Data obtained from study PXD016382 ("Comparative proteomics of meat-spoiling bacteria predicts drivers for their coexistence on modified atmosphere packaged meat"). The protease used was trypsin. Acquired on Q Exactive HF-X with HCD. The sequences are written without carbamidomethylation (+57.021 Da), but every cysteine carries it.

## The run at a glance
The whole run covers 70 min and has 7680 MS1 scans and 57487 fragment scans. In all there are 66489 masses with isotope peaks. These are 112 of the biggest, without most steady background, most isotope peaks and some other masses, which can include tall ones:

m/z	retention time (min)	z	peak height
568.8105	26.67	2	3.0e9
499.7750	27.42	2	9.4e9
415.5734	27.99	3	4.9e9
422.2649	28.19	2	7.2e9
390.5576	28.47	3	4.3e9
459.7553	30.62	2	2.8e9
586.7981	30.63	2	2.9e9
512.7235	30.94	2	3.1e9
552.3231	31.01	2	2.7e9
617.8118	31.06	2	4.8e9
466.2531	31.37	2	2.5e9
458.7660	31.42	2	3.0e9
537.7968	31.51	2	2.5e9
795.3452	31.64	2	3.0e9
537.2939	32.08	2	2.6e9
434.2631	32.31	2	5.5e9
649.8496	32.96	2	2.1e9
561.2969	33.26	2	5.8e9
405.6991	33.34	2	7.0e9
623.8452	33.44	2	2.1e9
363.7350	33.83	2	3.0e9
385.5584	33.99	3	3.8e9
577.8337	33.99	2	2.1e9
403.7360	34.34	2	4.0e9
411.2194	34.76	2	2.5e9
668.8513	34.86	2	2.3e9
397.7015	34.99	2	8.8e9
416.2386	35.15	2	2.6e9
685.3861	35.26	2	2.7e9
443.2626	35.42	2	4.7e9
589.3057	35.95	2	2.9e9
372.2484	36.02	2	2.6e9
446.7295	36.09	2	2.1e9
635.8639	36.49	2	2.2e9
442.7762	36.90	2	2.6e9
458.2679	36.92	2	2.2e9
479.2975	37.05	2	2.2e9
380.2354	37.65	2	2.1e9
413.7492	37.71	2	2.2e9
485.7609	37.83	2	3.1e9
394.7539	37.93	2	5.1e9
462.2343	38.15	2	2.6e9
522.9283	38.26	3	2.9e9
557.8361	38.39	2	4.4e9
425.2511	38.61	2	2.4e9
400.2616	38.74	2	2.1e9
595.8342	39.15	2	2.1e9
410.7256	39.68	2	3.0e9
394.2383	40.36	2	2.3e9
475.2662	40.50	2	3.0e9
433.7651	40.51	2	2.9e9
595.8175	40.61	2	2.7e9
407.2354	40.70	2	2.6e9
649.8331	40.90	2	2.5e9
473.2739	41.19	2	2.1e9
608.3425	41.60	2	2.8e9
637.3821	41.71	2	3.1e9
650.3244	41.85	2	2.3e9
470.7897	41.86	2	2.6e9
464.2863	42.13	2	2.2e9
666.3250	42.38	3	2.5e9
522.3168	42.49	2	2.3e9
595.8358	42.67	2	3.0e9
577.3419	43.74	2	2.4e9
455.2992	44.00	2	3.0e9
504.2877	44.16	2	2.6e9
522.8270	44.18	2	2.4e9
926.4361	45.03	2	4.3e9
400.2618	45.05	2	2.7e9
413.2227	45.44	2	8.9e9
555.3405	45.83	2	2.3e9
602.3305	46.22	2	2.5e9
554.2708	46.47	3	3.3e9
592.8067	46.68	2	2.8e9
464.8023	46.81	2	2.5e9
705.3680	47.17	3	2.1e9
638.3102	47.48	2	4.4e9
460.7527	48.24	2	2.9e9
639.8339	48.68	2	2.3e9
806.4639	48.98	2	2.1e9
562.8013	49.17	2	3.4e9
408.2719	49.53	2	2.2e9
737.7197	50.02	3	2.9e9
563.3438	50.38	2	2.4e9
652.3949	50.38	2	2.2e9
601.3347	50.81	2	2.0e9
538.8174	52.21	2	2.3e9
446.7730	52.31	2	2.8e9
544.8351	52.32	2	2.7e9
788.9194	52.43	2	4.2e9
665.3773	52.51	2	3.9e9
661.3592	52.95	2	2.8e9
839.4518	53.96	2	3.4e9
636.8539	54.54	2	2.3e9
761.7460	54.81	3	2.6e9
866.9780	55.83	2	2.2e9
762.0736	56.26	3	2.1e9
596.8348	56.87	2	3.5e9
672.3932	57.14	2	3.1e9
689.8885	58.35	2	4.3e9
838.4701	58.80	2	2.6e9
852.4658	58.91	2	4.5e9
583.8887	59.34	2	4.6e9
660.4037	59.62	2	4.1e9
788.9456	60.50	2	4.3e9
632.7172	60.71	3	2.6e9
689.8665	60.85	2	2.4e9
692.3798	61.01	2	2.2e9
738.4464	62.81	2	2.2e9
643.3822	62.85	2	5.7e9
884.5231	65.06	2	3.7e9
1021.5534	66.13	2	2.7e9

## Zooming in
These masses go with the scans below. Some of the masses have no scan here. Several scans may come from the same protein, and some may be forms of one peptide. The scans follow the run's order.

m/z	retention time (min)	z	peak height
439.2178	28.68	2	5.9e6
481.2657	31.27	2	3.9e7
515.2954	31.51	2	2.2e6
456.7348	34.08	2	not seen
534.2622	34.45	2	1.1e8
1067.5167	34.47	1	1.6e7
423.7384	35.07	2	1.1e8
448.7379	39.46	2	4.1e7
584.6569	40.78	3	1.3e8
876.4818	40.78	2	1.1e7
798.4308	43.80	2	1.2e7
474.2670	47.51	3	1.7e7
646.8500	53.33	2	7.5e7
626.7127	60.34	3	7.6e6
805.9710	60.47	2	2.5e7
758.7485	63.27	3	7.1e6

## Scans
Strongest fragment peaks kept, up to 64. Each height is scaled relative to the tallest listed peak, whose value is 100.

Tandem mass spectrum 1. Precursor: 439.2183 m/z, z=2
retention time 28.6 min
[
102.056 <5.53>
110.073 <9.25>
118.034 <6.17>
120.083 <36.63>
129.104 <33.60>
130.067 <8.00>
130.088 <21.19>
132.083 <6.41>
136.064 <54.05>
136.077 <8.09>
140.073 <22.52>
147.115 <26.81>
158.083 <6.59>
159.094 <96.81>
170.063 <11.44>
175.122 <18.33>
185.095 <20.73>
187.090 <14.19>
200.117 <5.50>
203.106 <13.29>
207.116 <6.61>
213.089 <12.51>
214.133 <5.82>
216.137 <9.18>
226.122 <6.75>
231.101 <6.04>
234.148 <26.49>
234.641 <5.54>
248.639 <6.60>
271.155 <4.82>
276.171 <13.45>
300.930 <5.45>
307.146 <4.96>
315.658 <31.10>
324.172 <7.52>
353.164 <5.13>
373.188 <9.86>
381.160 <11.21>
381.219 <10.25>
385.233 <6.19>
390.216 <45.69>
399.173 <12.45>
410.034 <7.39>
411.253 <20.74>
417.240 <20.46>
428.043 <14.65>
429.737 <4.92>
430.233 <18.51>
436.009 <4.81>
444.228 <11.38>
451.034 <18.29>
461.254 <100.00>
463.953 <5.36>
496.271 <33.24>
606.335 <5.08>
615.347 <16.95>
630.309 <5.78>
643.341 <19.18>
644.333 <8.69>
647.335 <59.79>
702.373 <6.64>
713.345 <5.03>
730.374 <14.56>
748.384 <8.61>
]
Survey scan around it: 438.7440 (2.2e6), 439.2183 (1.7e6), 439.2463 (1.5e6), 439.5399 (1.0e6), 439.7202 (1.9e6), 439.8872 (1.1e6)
Assigned peaks:
- y1+, 175.122
- y2+, 276.171
- y3+, 390.216
- y4+, 461.254
- y5+, 647.335
- y5++, 324.172
- y6+, 748.384
- b2+, 231.101
- y3-NH3+, 373.188
- y4-NH3+, 444.228
- y5-NH3+, 630.309
- y5-NH3++, 315.658
- y6-H2O+, 730.374
- b2-H2O+, 213.089
- b3-H2O+, 399.173
- a1+, 102.056
- a2+, 203.106
- immonium W, 159.094
Best candidate: ETWANTR
P(correct): 99%

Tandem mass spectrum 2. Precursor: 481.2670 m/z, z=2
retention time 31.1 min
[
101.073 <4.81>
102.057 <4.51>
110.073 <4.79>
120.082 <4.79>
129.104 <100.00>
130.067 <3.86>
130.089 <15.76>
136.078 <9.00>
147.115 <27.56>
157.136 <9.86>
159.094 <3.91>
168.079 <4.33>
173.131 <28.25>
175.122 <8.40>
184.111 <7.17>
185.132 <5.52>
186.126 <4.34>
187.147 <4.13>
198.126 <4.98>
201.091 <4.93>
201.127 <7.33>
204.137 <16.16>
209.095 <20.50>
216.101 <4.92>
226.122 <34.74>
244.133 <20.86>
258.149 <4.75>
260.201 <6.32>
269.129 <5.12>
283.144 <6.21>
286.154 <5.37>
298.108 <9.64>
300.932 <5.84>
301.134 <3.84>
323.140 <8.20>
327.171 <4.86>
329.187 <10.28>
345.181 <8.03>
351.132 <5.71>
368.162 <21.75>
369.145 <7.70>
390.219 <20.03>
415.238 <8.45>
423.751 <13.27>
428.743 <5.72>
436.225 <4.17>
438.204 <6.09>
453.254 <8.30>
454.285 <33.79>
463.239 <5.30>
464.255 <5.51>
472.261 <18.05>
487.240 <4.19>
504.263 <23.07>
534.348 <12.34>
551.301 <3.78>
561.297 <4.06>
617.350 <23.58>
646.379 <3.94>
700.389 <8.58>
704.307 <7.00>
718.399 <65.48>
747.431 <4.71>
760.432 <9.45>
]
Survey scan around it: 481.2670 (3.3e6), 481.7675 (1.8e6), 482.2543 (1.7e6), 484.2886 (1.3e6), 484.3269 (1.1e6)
Assigned peaks:
- y1+, 147.115
- y2+, 204.137
- y3+, 390.219
- y4+, 504.263
- y5+, 617.350
- y6+, 718.399
- y7++, 423.751
- b2+, 244.133
- b3+, 345.181
- y1-H2O+, 129.104
- y1-NH3+, 130.089
- y2-H2O+, 186.126
- y4-NH3+, 487.240
- y6-H2O+, 700.389
- y7-NH3++, 415.238
- b2-H2O+, 226.122
- b3-H2O+, 327.171
- precursor-H2O++, 472.261
- int NW, 301.134
- int TIN, 329.187
- immonium W, 159.094
Best candidate: DKTINWGK
P(correct): 99%

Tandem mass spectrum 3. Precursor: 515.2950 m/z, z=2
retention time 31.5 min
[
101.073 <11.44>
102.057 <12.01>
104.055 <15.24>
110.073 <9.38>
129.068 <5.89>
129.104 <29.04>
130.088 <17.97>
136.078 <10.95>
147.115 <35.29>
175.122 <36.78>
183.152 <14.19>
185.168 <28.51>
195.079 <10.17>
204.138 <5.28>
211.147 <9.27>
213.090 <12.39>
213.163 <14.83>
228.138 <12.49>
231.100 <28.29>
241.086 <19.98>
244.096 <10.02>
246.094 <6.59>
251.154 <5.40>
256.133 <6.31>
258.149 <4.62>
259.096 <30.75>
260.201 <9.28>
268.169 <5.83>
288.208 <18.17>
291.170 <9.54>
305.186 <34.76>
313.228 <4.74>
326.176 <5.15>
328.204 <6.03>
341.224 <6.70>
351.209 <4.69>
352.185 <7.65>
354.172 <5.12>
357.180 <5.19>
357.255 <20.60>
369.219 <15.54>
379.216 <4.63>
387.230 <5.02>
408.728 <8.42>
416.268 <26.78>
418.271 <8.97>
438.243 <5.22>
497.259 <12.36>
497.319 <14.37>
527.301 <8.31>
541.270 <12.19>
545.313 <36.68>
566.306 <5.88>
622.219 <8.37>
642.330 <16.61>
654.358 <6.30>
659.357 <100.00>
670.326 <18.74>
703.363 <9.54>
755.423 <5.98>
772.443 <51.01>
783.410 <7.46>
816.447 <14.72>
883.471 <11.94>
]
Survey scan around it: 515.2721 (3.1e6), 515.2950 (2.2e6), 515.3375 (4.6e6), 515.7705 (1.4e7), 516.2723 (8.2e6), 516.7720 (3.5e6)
Assigned peaks: no assignments
Best candidate: no peptide assigned

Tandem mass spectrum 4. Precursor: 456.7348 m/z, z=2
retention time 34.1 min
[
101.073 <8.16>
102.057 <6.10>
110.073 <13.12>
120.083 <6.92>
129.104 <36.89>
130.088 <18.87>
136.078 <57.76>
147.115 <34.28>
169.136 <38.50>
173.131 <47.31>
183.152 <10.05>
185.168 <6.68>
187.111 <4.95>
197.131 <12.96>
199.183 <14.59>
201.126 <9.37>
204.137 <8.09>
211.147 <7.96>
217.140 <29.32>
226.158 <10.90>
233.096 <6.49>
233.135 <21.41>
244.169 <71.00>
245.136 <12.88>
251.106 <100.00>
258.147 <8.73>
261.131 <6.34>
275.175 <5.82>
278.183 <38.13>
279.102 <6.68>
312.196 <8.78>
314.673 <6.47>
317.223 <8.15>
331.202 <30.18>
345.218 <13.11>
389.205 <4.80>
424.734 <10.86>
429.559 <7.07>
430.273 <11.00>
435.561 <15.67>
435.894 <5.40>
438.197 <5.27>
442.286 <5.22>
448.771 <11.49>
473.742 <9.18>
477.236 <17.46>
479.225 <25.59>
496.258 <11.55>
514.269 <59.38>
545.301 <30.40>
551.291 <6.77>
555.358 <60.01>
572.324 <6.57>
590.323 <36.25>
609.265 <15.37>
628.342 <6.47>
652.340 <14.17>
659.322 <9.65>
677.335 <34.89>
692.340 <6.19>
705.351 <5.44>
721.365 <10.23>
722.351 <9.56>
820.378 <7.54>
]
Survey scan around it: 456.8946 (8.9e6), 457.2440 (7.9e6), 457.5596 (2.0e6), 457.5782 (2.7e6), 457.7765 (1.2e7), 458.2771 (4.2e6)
Assigned peaks:
- y1+, 147.115
- y2+, 275.175
- y4+, 551.291
- y5+, 652.340
- b2+, 261.131
- y1-H2O+, 129.104
- y1-NH3+, 130.088
- y2-NH3+, 258.147
- b2-CH4SO+, 197.131
- a2+, 233.135
- precursor-CH4SO++, 424.734
- immonium Q, 101.073
- immonium E, 102.057
- immonium F, 120.083
Best candidate: M(ox)LTFEQK
P(correct): 90%
Probably mixed in: ERLDYM(ox)DVSPK/3 at m/z 456.89, with y2+ 244.169, y3+ 331.202, y4+ 430.273, b4+ 514.269, y5+ 545.301, b5+ 677.335, y6+ 692.340

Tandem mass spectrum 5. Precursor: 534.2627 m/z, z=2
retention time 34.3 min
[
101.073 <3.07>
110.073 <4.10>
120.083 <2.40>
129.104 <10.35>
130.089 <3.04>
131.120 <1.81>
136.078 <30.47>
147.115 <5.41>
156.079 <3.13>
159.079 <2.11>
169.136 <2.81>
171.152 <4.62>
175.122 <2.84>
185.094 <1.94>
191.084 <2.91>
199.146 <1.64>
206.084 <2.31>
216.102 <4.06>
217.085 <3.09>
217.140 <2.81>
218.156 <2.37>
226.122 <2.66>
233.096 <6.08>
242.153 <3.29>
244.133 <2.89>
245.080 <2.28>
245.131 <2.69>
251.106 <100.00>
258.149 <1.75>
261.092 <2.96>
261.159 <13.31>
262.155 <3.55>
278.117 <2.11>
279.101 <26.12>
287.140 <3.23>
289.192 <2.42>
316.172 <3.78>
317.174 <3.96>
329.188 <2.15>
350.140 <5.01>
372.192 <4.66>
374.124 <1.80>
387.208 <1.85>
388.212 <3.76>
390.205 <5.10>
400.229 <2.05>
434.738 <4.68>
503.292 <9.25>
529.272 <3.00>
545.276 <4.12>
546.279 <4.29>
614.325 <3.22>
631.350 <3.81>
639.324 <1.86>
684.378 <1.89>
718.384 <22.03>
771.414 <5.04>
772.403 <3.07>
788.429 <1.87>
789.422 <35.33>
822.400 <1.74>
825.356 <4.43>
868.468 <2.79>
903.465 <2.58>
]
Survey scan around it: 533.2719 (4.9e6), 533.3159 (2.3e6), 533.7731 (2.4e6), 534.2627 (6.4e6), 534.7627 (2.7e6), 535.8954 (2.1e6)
Assigned peaks:
- y1+, 147.115
- y2+, 261.159
- y3+, 390.205
- y4+, 503.292
- y5+, 631.350
- y6+, 718.384
- y7+, 789.422
- b2+, 279.101
- b3+, 350.140
- y1-H2O+, 129.104
- y1-NH3+, 130.089
- y2-NH3+, 244.133
- y3-H2O+, 372.192
- y5-NH3+, 614.325
- y7-H2O+, 771.414
- y7-NH3+, 772.403
- b2-H2O+, 261.092
- a2+, 251.106
- int AS, 159.079
- int SQ, 216.102
- int QL, 242.153
- int ASQ, 287.140
- int SQL, 329.188
- immonium Q, 101.073
- immonium Y, 136.078
Best candidate: DYASQLENK
P(correct): 99%

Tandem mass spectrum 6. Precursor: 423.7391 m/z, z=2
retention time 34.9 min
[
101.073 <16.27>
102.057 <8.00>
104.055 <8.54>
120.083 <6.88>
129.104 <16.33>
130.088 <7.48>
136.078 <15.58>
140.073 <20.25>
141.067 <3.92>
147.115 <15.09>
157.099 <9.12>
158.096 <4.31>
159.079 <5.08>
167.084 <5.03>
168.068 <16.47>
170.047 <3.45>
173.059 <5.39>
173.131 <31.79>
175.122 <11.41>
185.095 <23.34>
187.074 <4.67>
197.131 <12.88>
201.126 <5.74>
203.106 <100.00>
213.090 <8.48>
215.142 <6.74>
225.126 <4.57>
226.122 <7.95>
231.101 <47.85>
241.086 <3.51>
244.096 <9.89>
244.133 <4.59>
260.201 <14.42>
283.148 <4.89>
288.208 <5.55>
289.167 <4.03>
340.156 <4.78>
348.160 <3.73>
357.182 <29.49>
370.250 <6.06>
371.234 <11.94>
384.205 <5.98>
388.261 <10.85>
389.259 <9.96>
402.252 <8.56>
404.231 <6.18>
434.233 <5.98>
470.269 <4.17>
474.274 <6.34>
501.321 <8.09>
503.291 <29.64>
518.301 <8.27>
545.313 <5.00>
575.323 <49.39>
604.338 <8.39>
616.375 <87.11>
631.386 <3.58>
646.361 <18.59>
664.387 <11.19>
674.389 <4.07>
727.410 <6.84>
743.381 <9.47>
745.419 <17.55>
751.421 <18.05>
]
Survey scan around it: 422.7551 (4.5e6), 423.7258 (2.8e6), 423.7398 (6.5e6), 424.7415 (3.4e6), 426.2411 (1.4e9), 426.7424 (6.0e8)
Assigned peaks:
- y1+, 147.115
- y2+, 260.201
- y3+, 388.261
- y4+, 503.291
- y5+, 616.375
- y6+, 745.419
- b2+, 231.101
- y1-H2O+, 129.104
- y1-NH3+, 130.088
- y3-H2O+, 370.250
- y3-NH3+, 371.234
- y6-H2O+, 727.410
- b2-H2O+, 213.090
- a2+, 203.106
- int DQ, 244.096
- int LDQ, 357.182
- int LDQL, 470.269
- immonium Q, 101.073
- immonium E, 102.057
Best candidate: TELDQLK
P(correct): 99%

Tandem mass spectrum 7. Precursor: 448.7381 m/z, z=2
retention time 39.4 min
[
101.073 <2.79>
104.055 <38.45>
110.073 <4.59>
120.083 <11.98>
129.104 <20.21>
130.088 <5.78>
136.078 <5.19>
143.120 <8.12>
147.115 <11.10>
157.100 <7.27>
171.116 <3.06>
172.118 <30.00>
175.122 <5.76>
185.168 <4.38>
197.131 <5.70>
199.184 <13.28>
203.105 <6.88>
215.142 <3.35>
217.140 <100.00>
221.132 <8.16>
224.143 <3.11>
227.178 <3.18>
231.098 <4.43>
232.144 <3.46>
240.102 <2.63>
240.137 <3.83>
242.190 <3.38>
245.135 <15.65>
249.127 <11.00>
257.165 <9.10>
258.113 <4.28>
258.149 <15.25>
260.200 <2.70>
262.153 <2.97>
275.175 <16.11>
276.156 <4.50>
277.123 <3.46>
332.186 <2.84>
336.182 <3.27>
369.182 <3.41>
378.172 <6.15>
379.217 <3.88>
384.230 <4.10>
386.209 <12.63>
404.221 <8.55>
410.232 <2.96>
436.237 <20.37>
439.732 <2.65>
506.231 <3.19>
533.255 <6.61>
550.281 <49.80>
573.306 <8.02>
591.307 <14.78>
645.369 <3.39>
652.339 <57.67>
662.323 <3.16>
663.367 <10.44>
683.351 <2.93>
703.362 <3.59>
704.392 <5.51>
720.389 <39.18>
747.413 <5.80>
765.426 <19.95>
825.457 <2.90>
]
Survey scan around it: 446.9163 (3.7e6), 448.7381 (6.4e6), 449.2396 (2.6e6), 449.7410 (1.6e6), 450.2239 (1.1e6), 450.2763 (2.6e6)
Compared with scan 4, this peptide measures about 15.99 Da lighter. The peaks in common include that scan's y1+, y2+ and y5+. Moved by the same mass: scan 4's b2+ to 245.135.
Assigned peaks:
- y1+, 147.115
- y2+, 275.175
- y3+, 404.221
- y5+, 652.339
- y6+, 765.426
- b2+, 245.135
- y1-H2O+, 129.104
- y1-NH3+, 130.088
- y2-H2O+, 257.165
- y2-NH3+, 258.149
- y3-H2O+, 386.209
- y6-H2O+, 747.413
- a2+, 217.140
- precursor-H2O++, 439.732
- int LT-H2O, 197.131
- int LT, 215.142
- int TF-CO, 221.132
- int EQ-H2O, 240.102
- int TF, 249.127
- int EQ, 258.113
- int FE, 277.123
- int TFE, 378.172
- int TFEQ, 506.231
- immonium Q, 101.073
- immonium M, 104.055
- immonium F, 120.083
Best candidate: MLTFEQK
P(correct): 99%

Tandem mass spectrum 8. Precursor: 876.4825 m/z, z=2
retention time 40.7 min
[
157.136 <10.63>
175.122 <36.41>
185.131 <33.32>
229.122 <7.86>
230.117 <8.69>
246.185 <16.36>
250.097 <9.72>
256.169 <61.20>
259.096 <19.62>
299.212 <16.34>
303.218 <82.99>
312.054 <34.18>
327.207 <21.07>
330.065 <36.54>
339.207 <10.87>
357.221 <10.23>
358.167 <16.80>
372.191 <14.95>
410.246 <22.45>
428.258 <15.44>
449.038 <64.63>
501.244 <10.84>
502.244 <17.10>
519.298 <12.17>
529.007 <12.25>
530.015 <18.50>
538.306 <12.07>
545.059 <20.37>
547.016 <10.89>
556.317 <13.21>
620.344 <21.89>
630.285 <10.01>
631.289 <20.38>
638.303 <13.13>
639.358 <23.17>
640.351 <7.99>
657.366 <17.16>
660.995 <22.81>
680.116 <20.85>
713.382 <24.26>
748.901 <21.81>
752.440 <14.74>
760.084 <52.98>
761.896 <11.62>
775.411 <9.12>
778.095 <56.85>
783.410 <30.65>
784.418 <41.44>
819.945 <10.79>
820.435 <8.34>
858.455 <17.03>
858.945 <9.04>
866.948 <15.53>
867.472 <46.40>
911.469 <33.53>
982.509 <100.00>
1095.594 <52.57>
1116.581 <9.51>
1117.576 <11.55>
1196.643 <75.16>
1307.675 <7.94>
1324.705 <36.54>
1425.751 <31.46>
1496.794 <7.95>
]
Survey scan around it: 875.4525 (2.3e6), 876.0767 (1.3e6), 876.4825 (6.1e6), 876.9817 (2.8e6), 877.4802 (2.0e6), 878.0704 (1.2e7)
Assigned peaks:
- y1+, 175.122
- y2+, 303.218
- y4+, 519.298
- y5+, 620.344
- y6+, 783.410
- y7+, 911.469
- y8+, 982.509
- y9+, 1095.594
- y10+, 1196.643
- y11+, 1324.705
- y12+, 1425.751
- y12++, 713.382
- y13+, 1496.794
- y13++, 748.901
- y14++, 784.418
- y15++, 819.945
- b2+, 185.131
- b3+, 256.169
- b4+, 327.207
- b5+, 428.258
- b6+, 556.317
- b7+, 657.366
- y11-NH3+, 1307.675
- y14-H2O++, 775.411
- b5-H2O+, 410.246
- b6-H2O+, 538.306
- b7-H2O+, 639.358
- b8-H2O+, 752.440
- a2+, 157.136
- a4+, 299.212
- precursor-H2O++, 867.472
- int TQ, 230.117
- int AATQ, 372.191
Best candidate: LAAATQTIAQYTTDKR
P(correct): 99%

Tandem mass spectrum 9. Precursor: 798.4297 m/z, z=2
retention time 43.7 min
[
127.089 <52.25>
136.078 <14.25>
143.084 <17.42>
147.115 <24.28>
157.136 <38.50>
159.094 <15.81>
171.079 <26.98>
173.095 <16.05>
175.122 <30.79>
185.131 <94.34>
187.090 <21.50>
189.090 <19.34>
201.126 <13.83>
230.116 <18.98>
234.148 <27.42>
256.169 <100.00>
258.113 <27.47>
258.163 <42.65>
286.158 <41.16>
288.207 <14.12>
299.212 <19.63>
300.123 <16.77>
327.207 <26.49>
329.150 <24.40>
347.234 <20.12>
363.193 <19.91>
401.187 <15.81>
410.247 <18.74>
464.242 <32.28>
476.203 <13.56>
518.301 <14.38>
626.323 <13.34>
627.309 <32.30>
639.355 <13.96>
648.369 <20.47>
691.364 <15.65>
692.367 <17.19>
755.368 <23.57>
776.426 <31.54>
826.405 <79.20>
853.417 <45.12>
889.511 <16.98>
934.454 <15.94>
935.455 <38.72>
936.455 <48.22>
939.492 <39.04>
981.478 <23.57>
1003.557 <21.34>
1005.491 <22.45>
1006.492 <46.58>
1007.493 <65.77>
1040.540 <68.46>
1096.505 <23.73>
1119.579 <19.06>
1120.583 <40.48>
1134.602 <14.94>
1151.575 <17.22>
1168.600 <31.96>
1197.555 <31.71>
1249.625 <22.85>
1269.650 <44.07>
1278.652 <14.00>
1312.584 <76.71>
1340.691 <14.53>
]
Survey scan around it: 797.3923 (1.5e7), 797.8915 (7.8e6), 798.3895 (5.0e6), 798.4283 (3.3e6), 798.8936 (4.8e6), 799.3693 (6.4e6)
Against scan 8, this peptide measures about 156.11 Da lighter. Recurring here: scan 8's b2+, b3+ and b4+. Shifted by that mass: that scan's y2+ to 147.115 (y1+ here), y4+ to 363.193 (y3+ here), y5+ to 464.242 (y4+ here), y6+ to 627.309 (y5+ here), y7+ to 755.368 (y6+ here).
Assigned peaks:
- y1+, 147.115
- y3+, 363.193
- y4+, 464.242
- y5+, 627.309
- y6+, 755.368
- y7+, 826.405
- y8+, 939.492
- y9+, 1040.540
- y10+, 1168.600
- y11+, 1269.650
- y12+, 1340.691
- b2+, 185.131
- b3+, 256.169
- b4+, 327.207
- y10-NH3+, 1151.575
- y11-H2O++, 626.323
- b5-H2O+, 410.247
- b7-H2O+, 639.355
- a2+, 157.136
- a4+, 299.212
- immonium Y, 136.078
Best candidate: LAAATQTIAQYTTDK
P(correct): 99%
Probably mixed in: VWDTDQGYDETLR/2 at m/z 799.37, with y1+ 175.122, b2+ 286.158, y2+ 288.207, b3+ 401.187, y4+ 518.301, y7+ 853.417, y8+ 981.478, y9+ 1096.505, y10+ 1197.555, y11+ 1312.584

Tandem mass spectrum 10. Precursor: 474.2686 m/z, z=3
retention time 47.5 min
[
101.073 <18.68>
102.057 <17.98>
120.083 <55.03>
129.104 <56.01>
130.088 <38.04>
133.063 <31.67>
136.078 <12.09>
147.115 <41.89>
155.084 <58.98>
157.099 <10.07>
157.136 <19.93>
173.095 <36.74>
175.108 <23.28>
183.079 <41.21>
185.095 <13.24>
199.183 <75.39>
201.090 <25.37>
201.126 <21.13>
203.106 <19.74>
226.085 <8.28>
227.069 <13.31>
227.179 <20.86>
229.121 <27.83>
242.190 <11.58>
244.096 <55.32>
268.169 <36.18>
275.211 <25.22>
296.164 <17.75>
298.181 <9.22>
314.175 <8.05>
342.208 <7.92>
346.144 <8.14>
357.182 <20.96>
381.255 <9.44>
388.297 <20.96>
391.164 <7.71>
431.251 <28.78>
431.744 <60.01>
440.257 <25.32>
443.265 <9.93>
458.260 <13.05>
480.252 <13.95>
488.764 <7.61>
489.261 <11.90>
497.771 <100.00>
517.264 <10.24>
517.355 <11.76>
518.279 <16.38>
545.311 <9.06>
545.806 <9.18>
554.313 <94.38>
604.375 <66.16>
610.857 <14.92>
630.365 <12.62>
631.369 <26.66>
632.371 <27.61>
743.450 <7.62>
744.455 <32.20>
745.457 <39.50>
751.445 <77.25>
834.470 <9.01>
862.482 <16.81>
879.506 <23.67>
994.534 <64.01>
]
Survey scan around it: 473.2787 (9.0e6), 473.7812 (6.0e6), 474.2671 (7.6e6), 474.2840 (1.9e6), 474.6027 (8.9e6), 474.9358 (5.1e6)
Assigned peaks:
- y1+, 147.115
- y2+, 275.211
- y3+, 388.297
- y5+, 604.375
- y6+, 751.445
- y7+, 879.506
- y7++, 440.257
- y8+, 994.534
- y8++, 497.771
- y9++, 554.313
- y10++, 610.857
- b2+, 201.090
- b3+, 314.175
- y1-H2O+, 129.104
- y1-NH3+, 130.088
- y7-NH3+, 862.482
- y7-H2O++, 431.251
- y7-NH3++, 431.744
- y8-H2O++, 488.764
- y8-NH3++, 489.261
- y9-H2O++, 545.311
- y9-NH3++, 545.806
- b2-H2O+, 183.079
- b3-H2O+, 296.164
- a1+, 102.057
- a2+, 173.095
- int II-CO, 199.183
- int ID-CO, 201.126
- int II, 227.179
- int ID, 229.121
- int LK, 242.190
- int DQ, 244.096
- int IID, 342.208
- int IDQ, 357.182
- int DQF, 391.164
- immonium Q, 101.073
- immonium F, 120.083
Best candidate: EAIIDQFSELKK
P(correct): 99%

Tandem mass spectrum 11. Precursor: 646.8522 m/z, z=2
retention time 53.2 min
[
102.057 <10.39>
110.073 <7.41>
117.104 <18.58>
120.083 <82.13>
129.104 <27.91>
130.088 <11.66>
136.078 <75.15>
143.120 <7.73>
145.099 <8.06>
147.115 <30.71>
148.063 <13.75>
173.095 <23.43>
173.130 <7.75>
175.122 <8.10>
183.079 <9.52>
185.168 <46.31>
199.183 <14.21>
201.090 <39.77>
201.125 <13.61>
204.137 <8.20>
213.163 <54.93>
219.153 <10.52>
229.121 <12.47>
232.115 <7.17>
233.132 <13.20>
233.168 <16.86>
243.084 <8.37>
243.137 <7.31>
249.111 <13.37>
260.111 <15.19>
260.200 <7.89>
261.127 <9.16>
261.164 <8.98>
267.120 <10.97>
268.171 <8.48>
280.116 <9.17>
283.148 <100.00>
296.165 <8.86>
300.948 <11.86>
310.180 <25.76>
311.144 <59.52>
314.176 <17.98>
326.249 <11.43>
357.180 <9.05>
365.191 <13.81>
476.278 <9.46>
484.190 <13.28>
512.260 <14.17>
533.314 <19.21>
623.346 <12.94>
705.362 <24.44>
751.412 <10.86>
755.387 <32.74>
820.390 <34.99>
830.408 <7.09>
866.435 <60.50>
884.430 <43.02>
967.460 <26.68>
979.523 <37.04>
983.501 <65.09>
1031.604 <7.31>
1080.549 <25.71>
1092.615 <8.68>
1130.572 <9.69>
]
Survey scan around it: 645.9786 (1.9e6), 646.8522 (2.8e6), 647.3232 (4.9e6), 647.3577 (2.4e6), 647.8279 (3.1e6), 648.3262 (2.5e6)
Compared with scan 10, the neutral mass is about 128.09 Da lighter. Shared peaks include that scan's b2+, b3+ and y1+. Shifted by that mass: that scan's y3+ to 260.200 (y2+ here), y5+ to 476.278 (y4+ here), y6+ to 623.346 (y5+ here), y7+ to 751.412 (y6+ here), y8+ to 866.435 (y7+ here).
Assigned peaks:
- y1+, 147.115
- y2+, 260.200
- y4+, 476.278
- y5+, 623.346
- y6+, 751.412
- y7+, 866.435
- y8+, 979.523
- y9+, 1092.615
- b2+, 201.090
- b3+, 314.176
- y1-H2O+, 129.104
- y1-NH3+, 130.088
- b2-H2O+, 183.079
- b3-H2O+, 296.165
- a1+, 102.057
- a2+, 173.095
- int IDQ, 357.180
- immonium F, 120.083
Best candidate: EAIIDQFSELK
P(correct): 99%
Probably mixed in: YFVEGSVFSMK/2 at m/z 647.32, with b2+ 311.144, y3+ 365.191, y4+ 512.260, y7+ 755.387, y8+ 884.430, y9+ 983.501, y10+ 1130.572

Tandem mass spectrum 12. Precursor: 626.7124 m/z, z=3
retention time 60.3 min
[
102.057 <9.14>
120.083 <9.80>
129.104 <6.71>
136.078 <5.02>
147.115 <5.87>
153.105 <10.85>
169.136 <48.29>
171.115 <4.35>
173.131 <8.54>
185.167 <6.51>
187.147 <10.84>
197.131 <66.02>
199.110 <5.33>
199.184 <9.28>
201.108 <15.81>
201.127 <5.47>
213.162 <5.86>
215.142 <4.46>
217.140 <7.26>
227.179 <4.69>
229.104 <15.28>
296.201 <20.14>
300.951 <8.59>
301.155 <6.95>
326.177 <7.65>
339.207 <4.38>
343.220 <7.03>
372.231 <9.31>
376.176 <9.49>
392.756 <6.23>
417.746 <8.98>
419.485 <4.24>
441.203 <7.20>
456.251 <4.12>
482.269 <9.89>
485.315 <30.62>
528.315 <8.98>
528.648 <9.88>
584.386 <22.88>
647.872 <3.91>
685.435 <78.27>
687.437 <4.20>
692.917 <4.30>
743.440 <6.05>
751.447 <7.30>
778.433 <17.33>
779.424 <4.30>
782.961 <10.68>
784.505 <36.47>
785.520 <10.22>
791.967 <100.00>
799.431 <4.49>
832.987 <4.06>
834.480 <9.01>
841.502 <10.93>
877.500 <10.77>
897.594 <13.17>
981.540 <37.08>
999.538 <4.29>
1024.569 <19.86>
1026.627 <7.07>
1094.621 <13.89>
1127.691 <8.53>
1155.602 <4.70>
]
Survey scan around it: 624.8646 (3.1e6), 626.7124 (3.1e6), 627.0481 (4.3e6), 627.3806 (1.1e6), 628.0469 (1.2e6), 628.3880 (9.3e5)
Assigned peaks: no assignments
Best candidate: none found

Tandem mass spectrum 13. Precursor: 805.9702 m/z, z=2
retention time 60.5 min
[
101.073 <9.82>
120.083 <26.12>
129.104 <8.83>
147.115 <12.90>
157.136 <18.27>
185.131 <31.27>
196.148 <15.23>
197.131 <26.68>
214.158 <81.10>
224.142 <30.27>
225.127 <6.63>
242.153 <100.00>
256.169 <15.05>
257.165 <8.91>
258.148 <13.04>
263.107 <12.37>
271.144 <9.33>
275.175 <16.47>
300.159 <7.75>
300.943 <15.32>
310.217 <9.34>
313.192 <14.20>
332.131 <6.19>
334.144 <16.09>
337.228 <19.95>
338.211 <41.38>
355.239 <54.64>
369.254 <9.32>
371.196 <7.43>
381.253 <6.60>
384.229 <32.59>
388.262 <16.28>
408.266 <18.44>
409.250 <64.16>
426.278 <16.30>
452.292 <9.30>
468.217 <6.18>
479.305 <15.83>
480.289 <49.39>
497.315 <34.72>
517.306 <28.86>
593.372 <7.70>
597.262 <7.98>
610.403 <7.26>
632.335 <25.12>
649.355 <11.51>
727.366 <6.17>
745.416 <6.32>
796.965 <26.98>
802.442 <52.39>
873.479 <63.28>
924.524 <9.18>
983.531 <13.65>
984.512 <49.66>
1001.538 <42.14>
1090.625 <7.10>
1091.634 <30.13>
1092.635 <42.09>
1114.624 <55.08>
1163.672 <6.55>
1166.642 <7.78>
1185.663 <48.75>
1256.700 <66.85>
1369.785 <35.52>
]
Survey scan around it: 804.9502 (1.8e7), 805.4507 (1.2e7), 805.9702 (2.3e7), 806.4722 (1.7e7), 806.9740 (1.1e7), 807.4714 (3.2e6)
Assigned peaks:
- y1+, 147.115
- y2+, 275.175
- y3+, 388.262
- y4+, 517.306
- y5+, 632.335
- y6+, 745.416
- y7+, 802.442
- y8+, 873.479
- y9+, 1001.538
- y10+, 1114.624
- y11+, 1185.663
- y12+, 1256.700
- y13+, 1369.785
- b2+, 242.153
- b3+, 355.239
- b4+, 426.278
- b5+, 497.315
- b6+, 610.403
- y1-H2O+, 129.104
- y2-H2O+, 257.165
- y2-NH3+, 258.148
- y9-H2O+, 983.531
- y9-NH3+, 984.512
- b2-H2O+, 224.142
- b2-NH3+, 225.127
- b3-H2O+, 337.228
- b3-NH3+, 338.211
- b4-H2O+, 408.266
- b4-NH3+, 409.250
- b5-H2O+, 479.305
- b5-NH3+, 480.289
- b6-NH3+, 593.372
- a1+, 101.073
- a2+, 214.158
- precursor-H2O++, 796.965
- int IA-CO, 157.136
- int IA, 185.131
- int IAA, 256.169
- int AIQ, 313.192
- int LIAA, 369.254
- int ELQ, 371.196
- int AAIQ, 384.229
Best candidate: QLIAAIQAGIDELQK
P(correct): 99%

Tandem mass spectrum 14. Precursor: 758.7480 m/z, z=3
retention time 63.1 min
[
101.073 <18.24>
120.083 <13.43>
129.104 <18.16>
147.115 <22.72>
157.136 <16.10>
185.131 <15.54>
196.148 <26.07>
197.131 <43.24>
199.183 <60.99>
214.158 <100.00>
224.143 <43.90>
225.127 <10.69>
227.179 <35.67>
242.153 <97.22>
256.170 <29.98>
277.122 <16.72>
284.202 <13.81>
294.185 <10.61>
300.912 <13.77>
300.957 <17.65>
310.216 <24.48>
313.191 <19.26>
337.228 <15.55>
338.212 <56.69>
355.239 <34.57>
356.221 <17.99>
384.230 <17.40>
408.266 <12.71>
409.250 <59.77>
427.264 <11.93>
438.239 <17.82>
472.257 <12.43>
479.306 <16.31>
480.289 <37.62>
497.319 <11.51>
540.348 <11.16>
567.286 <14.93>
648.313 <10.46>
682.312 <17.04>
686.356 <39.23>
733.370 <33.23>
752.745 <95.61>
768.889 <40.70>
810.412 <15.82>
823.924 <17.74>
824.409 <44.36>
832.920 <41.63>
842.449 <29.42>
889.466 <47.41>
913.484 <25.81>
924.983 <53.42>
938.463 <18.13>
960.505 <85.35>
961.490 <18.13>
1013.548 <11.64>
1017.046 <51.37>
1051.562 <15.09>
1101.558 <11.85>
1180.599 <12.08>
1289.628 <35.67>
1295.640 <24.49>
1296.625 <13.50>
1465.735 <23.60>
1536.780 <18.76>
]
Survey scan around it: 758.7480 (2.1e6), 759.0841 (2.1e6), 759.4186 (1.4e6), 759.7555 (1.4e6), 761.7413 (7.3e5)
Relative to scan 13, the neutral mass is about 663.30 Da heavier. Recurring here: that scan's b2+, b3+, b5+ and y1+. Shifted by that mass: that scan's y2+ to 938.463 (y8+ here), y3+ to 1051.562 (y9+ here), y4+ to 1180.599 (y10+ here), y5+ to 1295.640 (y11+ here), y7+ to 1465.735 (y13+ here).
Assigned peaks:
- y1+, 147.115
- y2+, 294.185
- y4+, 438.239
- y5+, 567.286
- y6+, 682.312
- y7+, 810.412
- y8+, 938.463
- y9+, 1051.562
- y10+, 1180.599
- y11+, 1295.640
- y11++, 648.313
- y13+, 1465.735
- y13++, 733.370
- y14+, 1536.780
- y14++, 768.889
- y15++, 832.920
- y16++, 889.466
- y17++, 924.983
- y18++, 960.505
- y19++, 1017.046
- b2+, 242.153
- b3+, 355.239
- b5+, 497.319
- y1-H2O+, 129.104
- y15-H2O++, 823.924
- y15-NH3++, 824.409
- b2-H2O+, 224.143
- b2-NH3+, 225.127
- b3-H2O+, 337.228
- b3-NH3+, 338.212
- b4-H2O+, 408.266
- b4-NH3+, 409.250
- b5-H2O+, 479.306
- b5-NH3+, 480.289
- a1+, 101.073
- a2+, 214.158
- precursor-H2O+++, 752.745
- int IA-CO, 157.136
- int IA, 185.131
- int LI-CO, 199.183
- int LI, 227.179
- int IAA, 256.170
- int AIQ, 313.191
- int AAIQ, 384.230
- immonium F, 120.083
Best candidate: QLIAAIQAGIDELQKDESGFK
P(correct): 99%

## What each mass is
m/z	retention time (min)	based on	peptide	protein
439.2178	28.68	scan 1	ETWANTR	Uncharacterized protein (A0A1D2LZ16)
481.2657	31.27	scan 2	DKTINWGK	Uncharacterized protein (A0A1D2LPM0)
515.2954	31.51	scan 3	not assigned	-
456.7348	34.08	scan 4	M(ox)LTFEQK	Uncharacterized protein (A0A1D2LZ16)
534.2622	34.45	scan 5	DYASQLENK	Uncharacterized protein (A0A1D2LPM0)
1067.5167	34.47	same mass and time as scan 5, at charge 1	DYASQLENK	Uncharacterized protein (A0A1D2LPM0)
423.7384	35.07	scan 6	TELDQLK	Uncharacterized protein (A0A1D2LPM0)
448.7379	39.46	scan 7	MLTFEQK	Uncharacterized protein (A0A1D2LZ16)
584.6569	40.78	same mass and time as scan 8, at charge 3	LAAATQTIAQYTTDKR	Uncharacterized protein (A0A1D2LPM0)
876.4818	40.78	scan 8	LAAATQTIAQYTTDKR	Uncharacterized protein (A0A1D2LPM0)
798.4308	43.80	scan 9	LAAATQTIAQYTTDK	Uncharacterized protein (A0A1D2LPM0)
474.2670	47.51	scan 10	EAIIDQFSELKK	Uncharacterized protein (A0A1D2LZ16)
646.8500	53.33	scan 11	EAIIDQFSELK	Uncharacterized protein (A0A1D2LZ16)
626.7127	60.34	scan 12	not assigned	-
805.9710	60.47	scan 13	QLIAAIQAGIDELQK	Uncharacterized protein (A0A1D2LZ16)
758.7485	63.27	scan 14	QLIAAIQAGIDELQKDESGFK	Uncharacterized protein (A0A1D2LZ16)

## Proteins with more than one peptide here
- Scans 1, 4, 7, 10, 11, 13 and 14: 6 peptides of Uncharacterized protein (CNY62_04005, A0A1D2LZ16). These scans cover residues 1-19, 78-98 and 103-109 of its 156 residues.
- Scans 2, 5, 6, 8 and 9: 5 peptides of Uncharacterized protein (BTBSAS_90058, A0A1D2LPM0). These scans cover residues 29-36, 80-86, 163-178 and 210-218 of its 220 residues.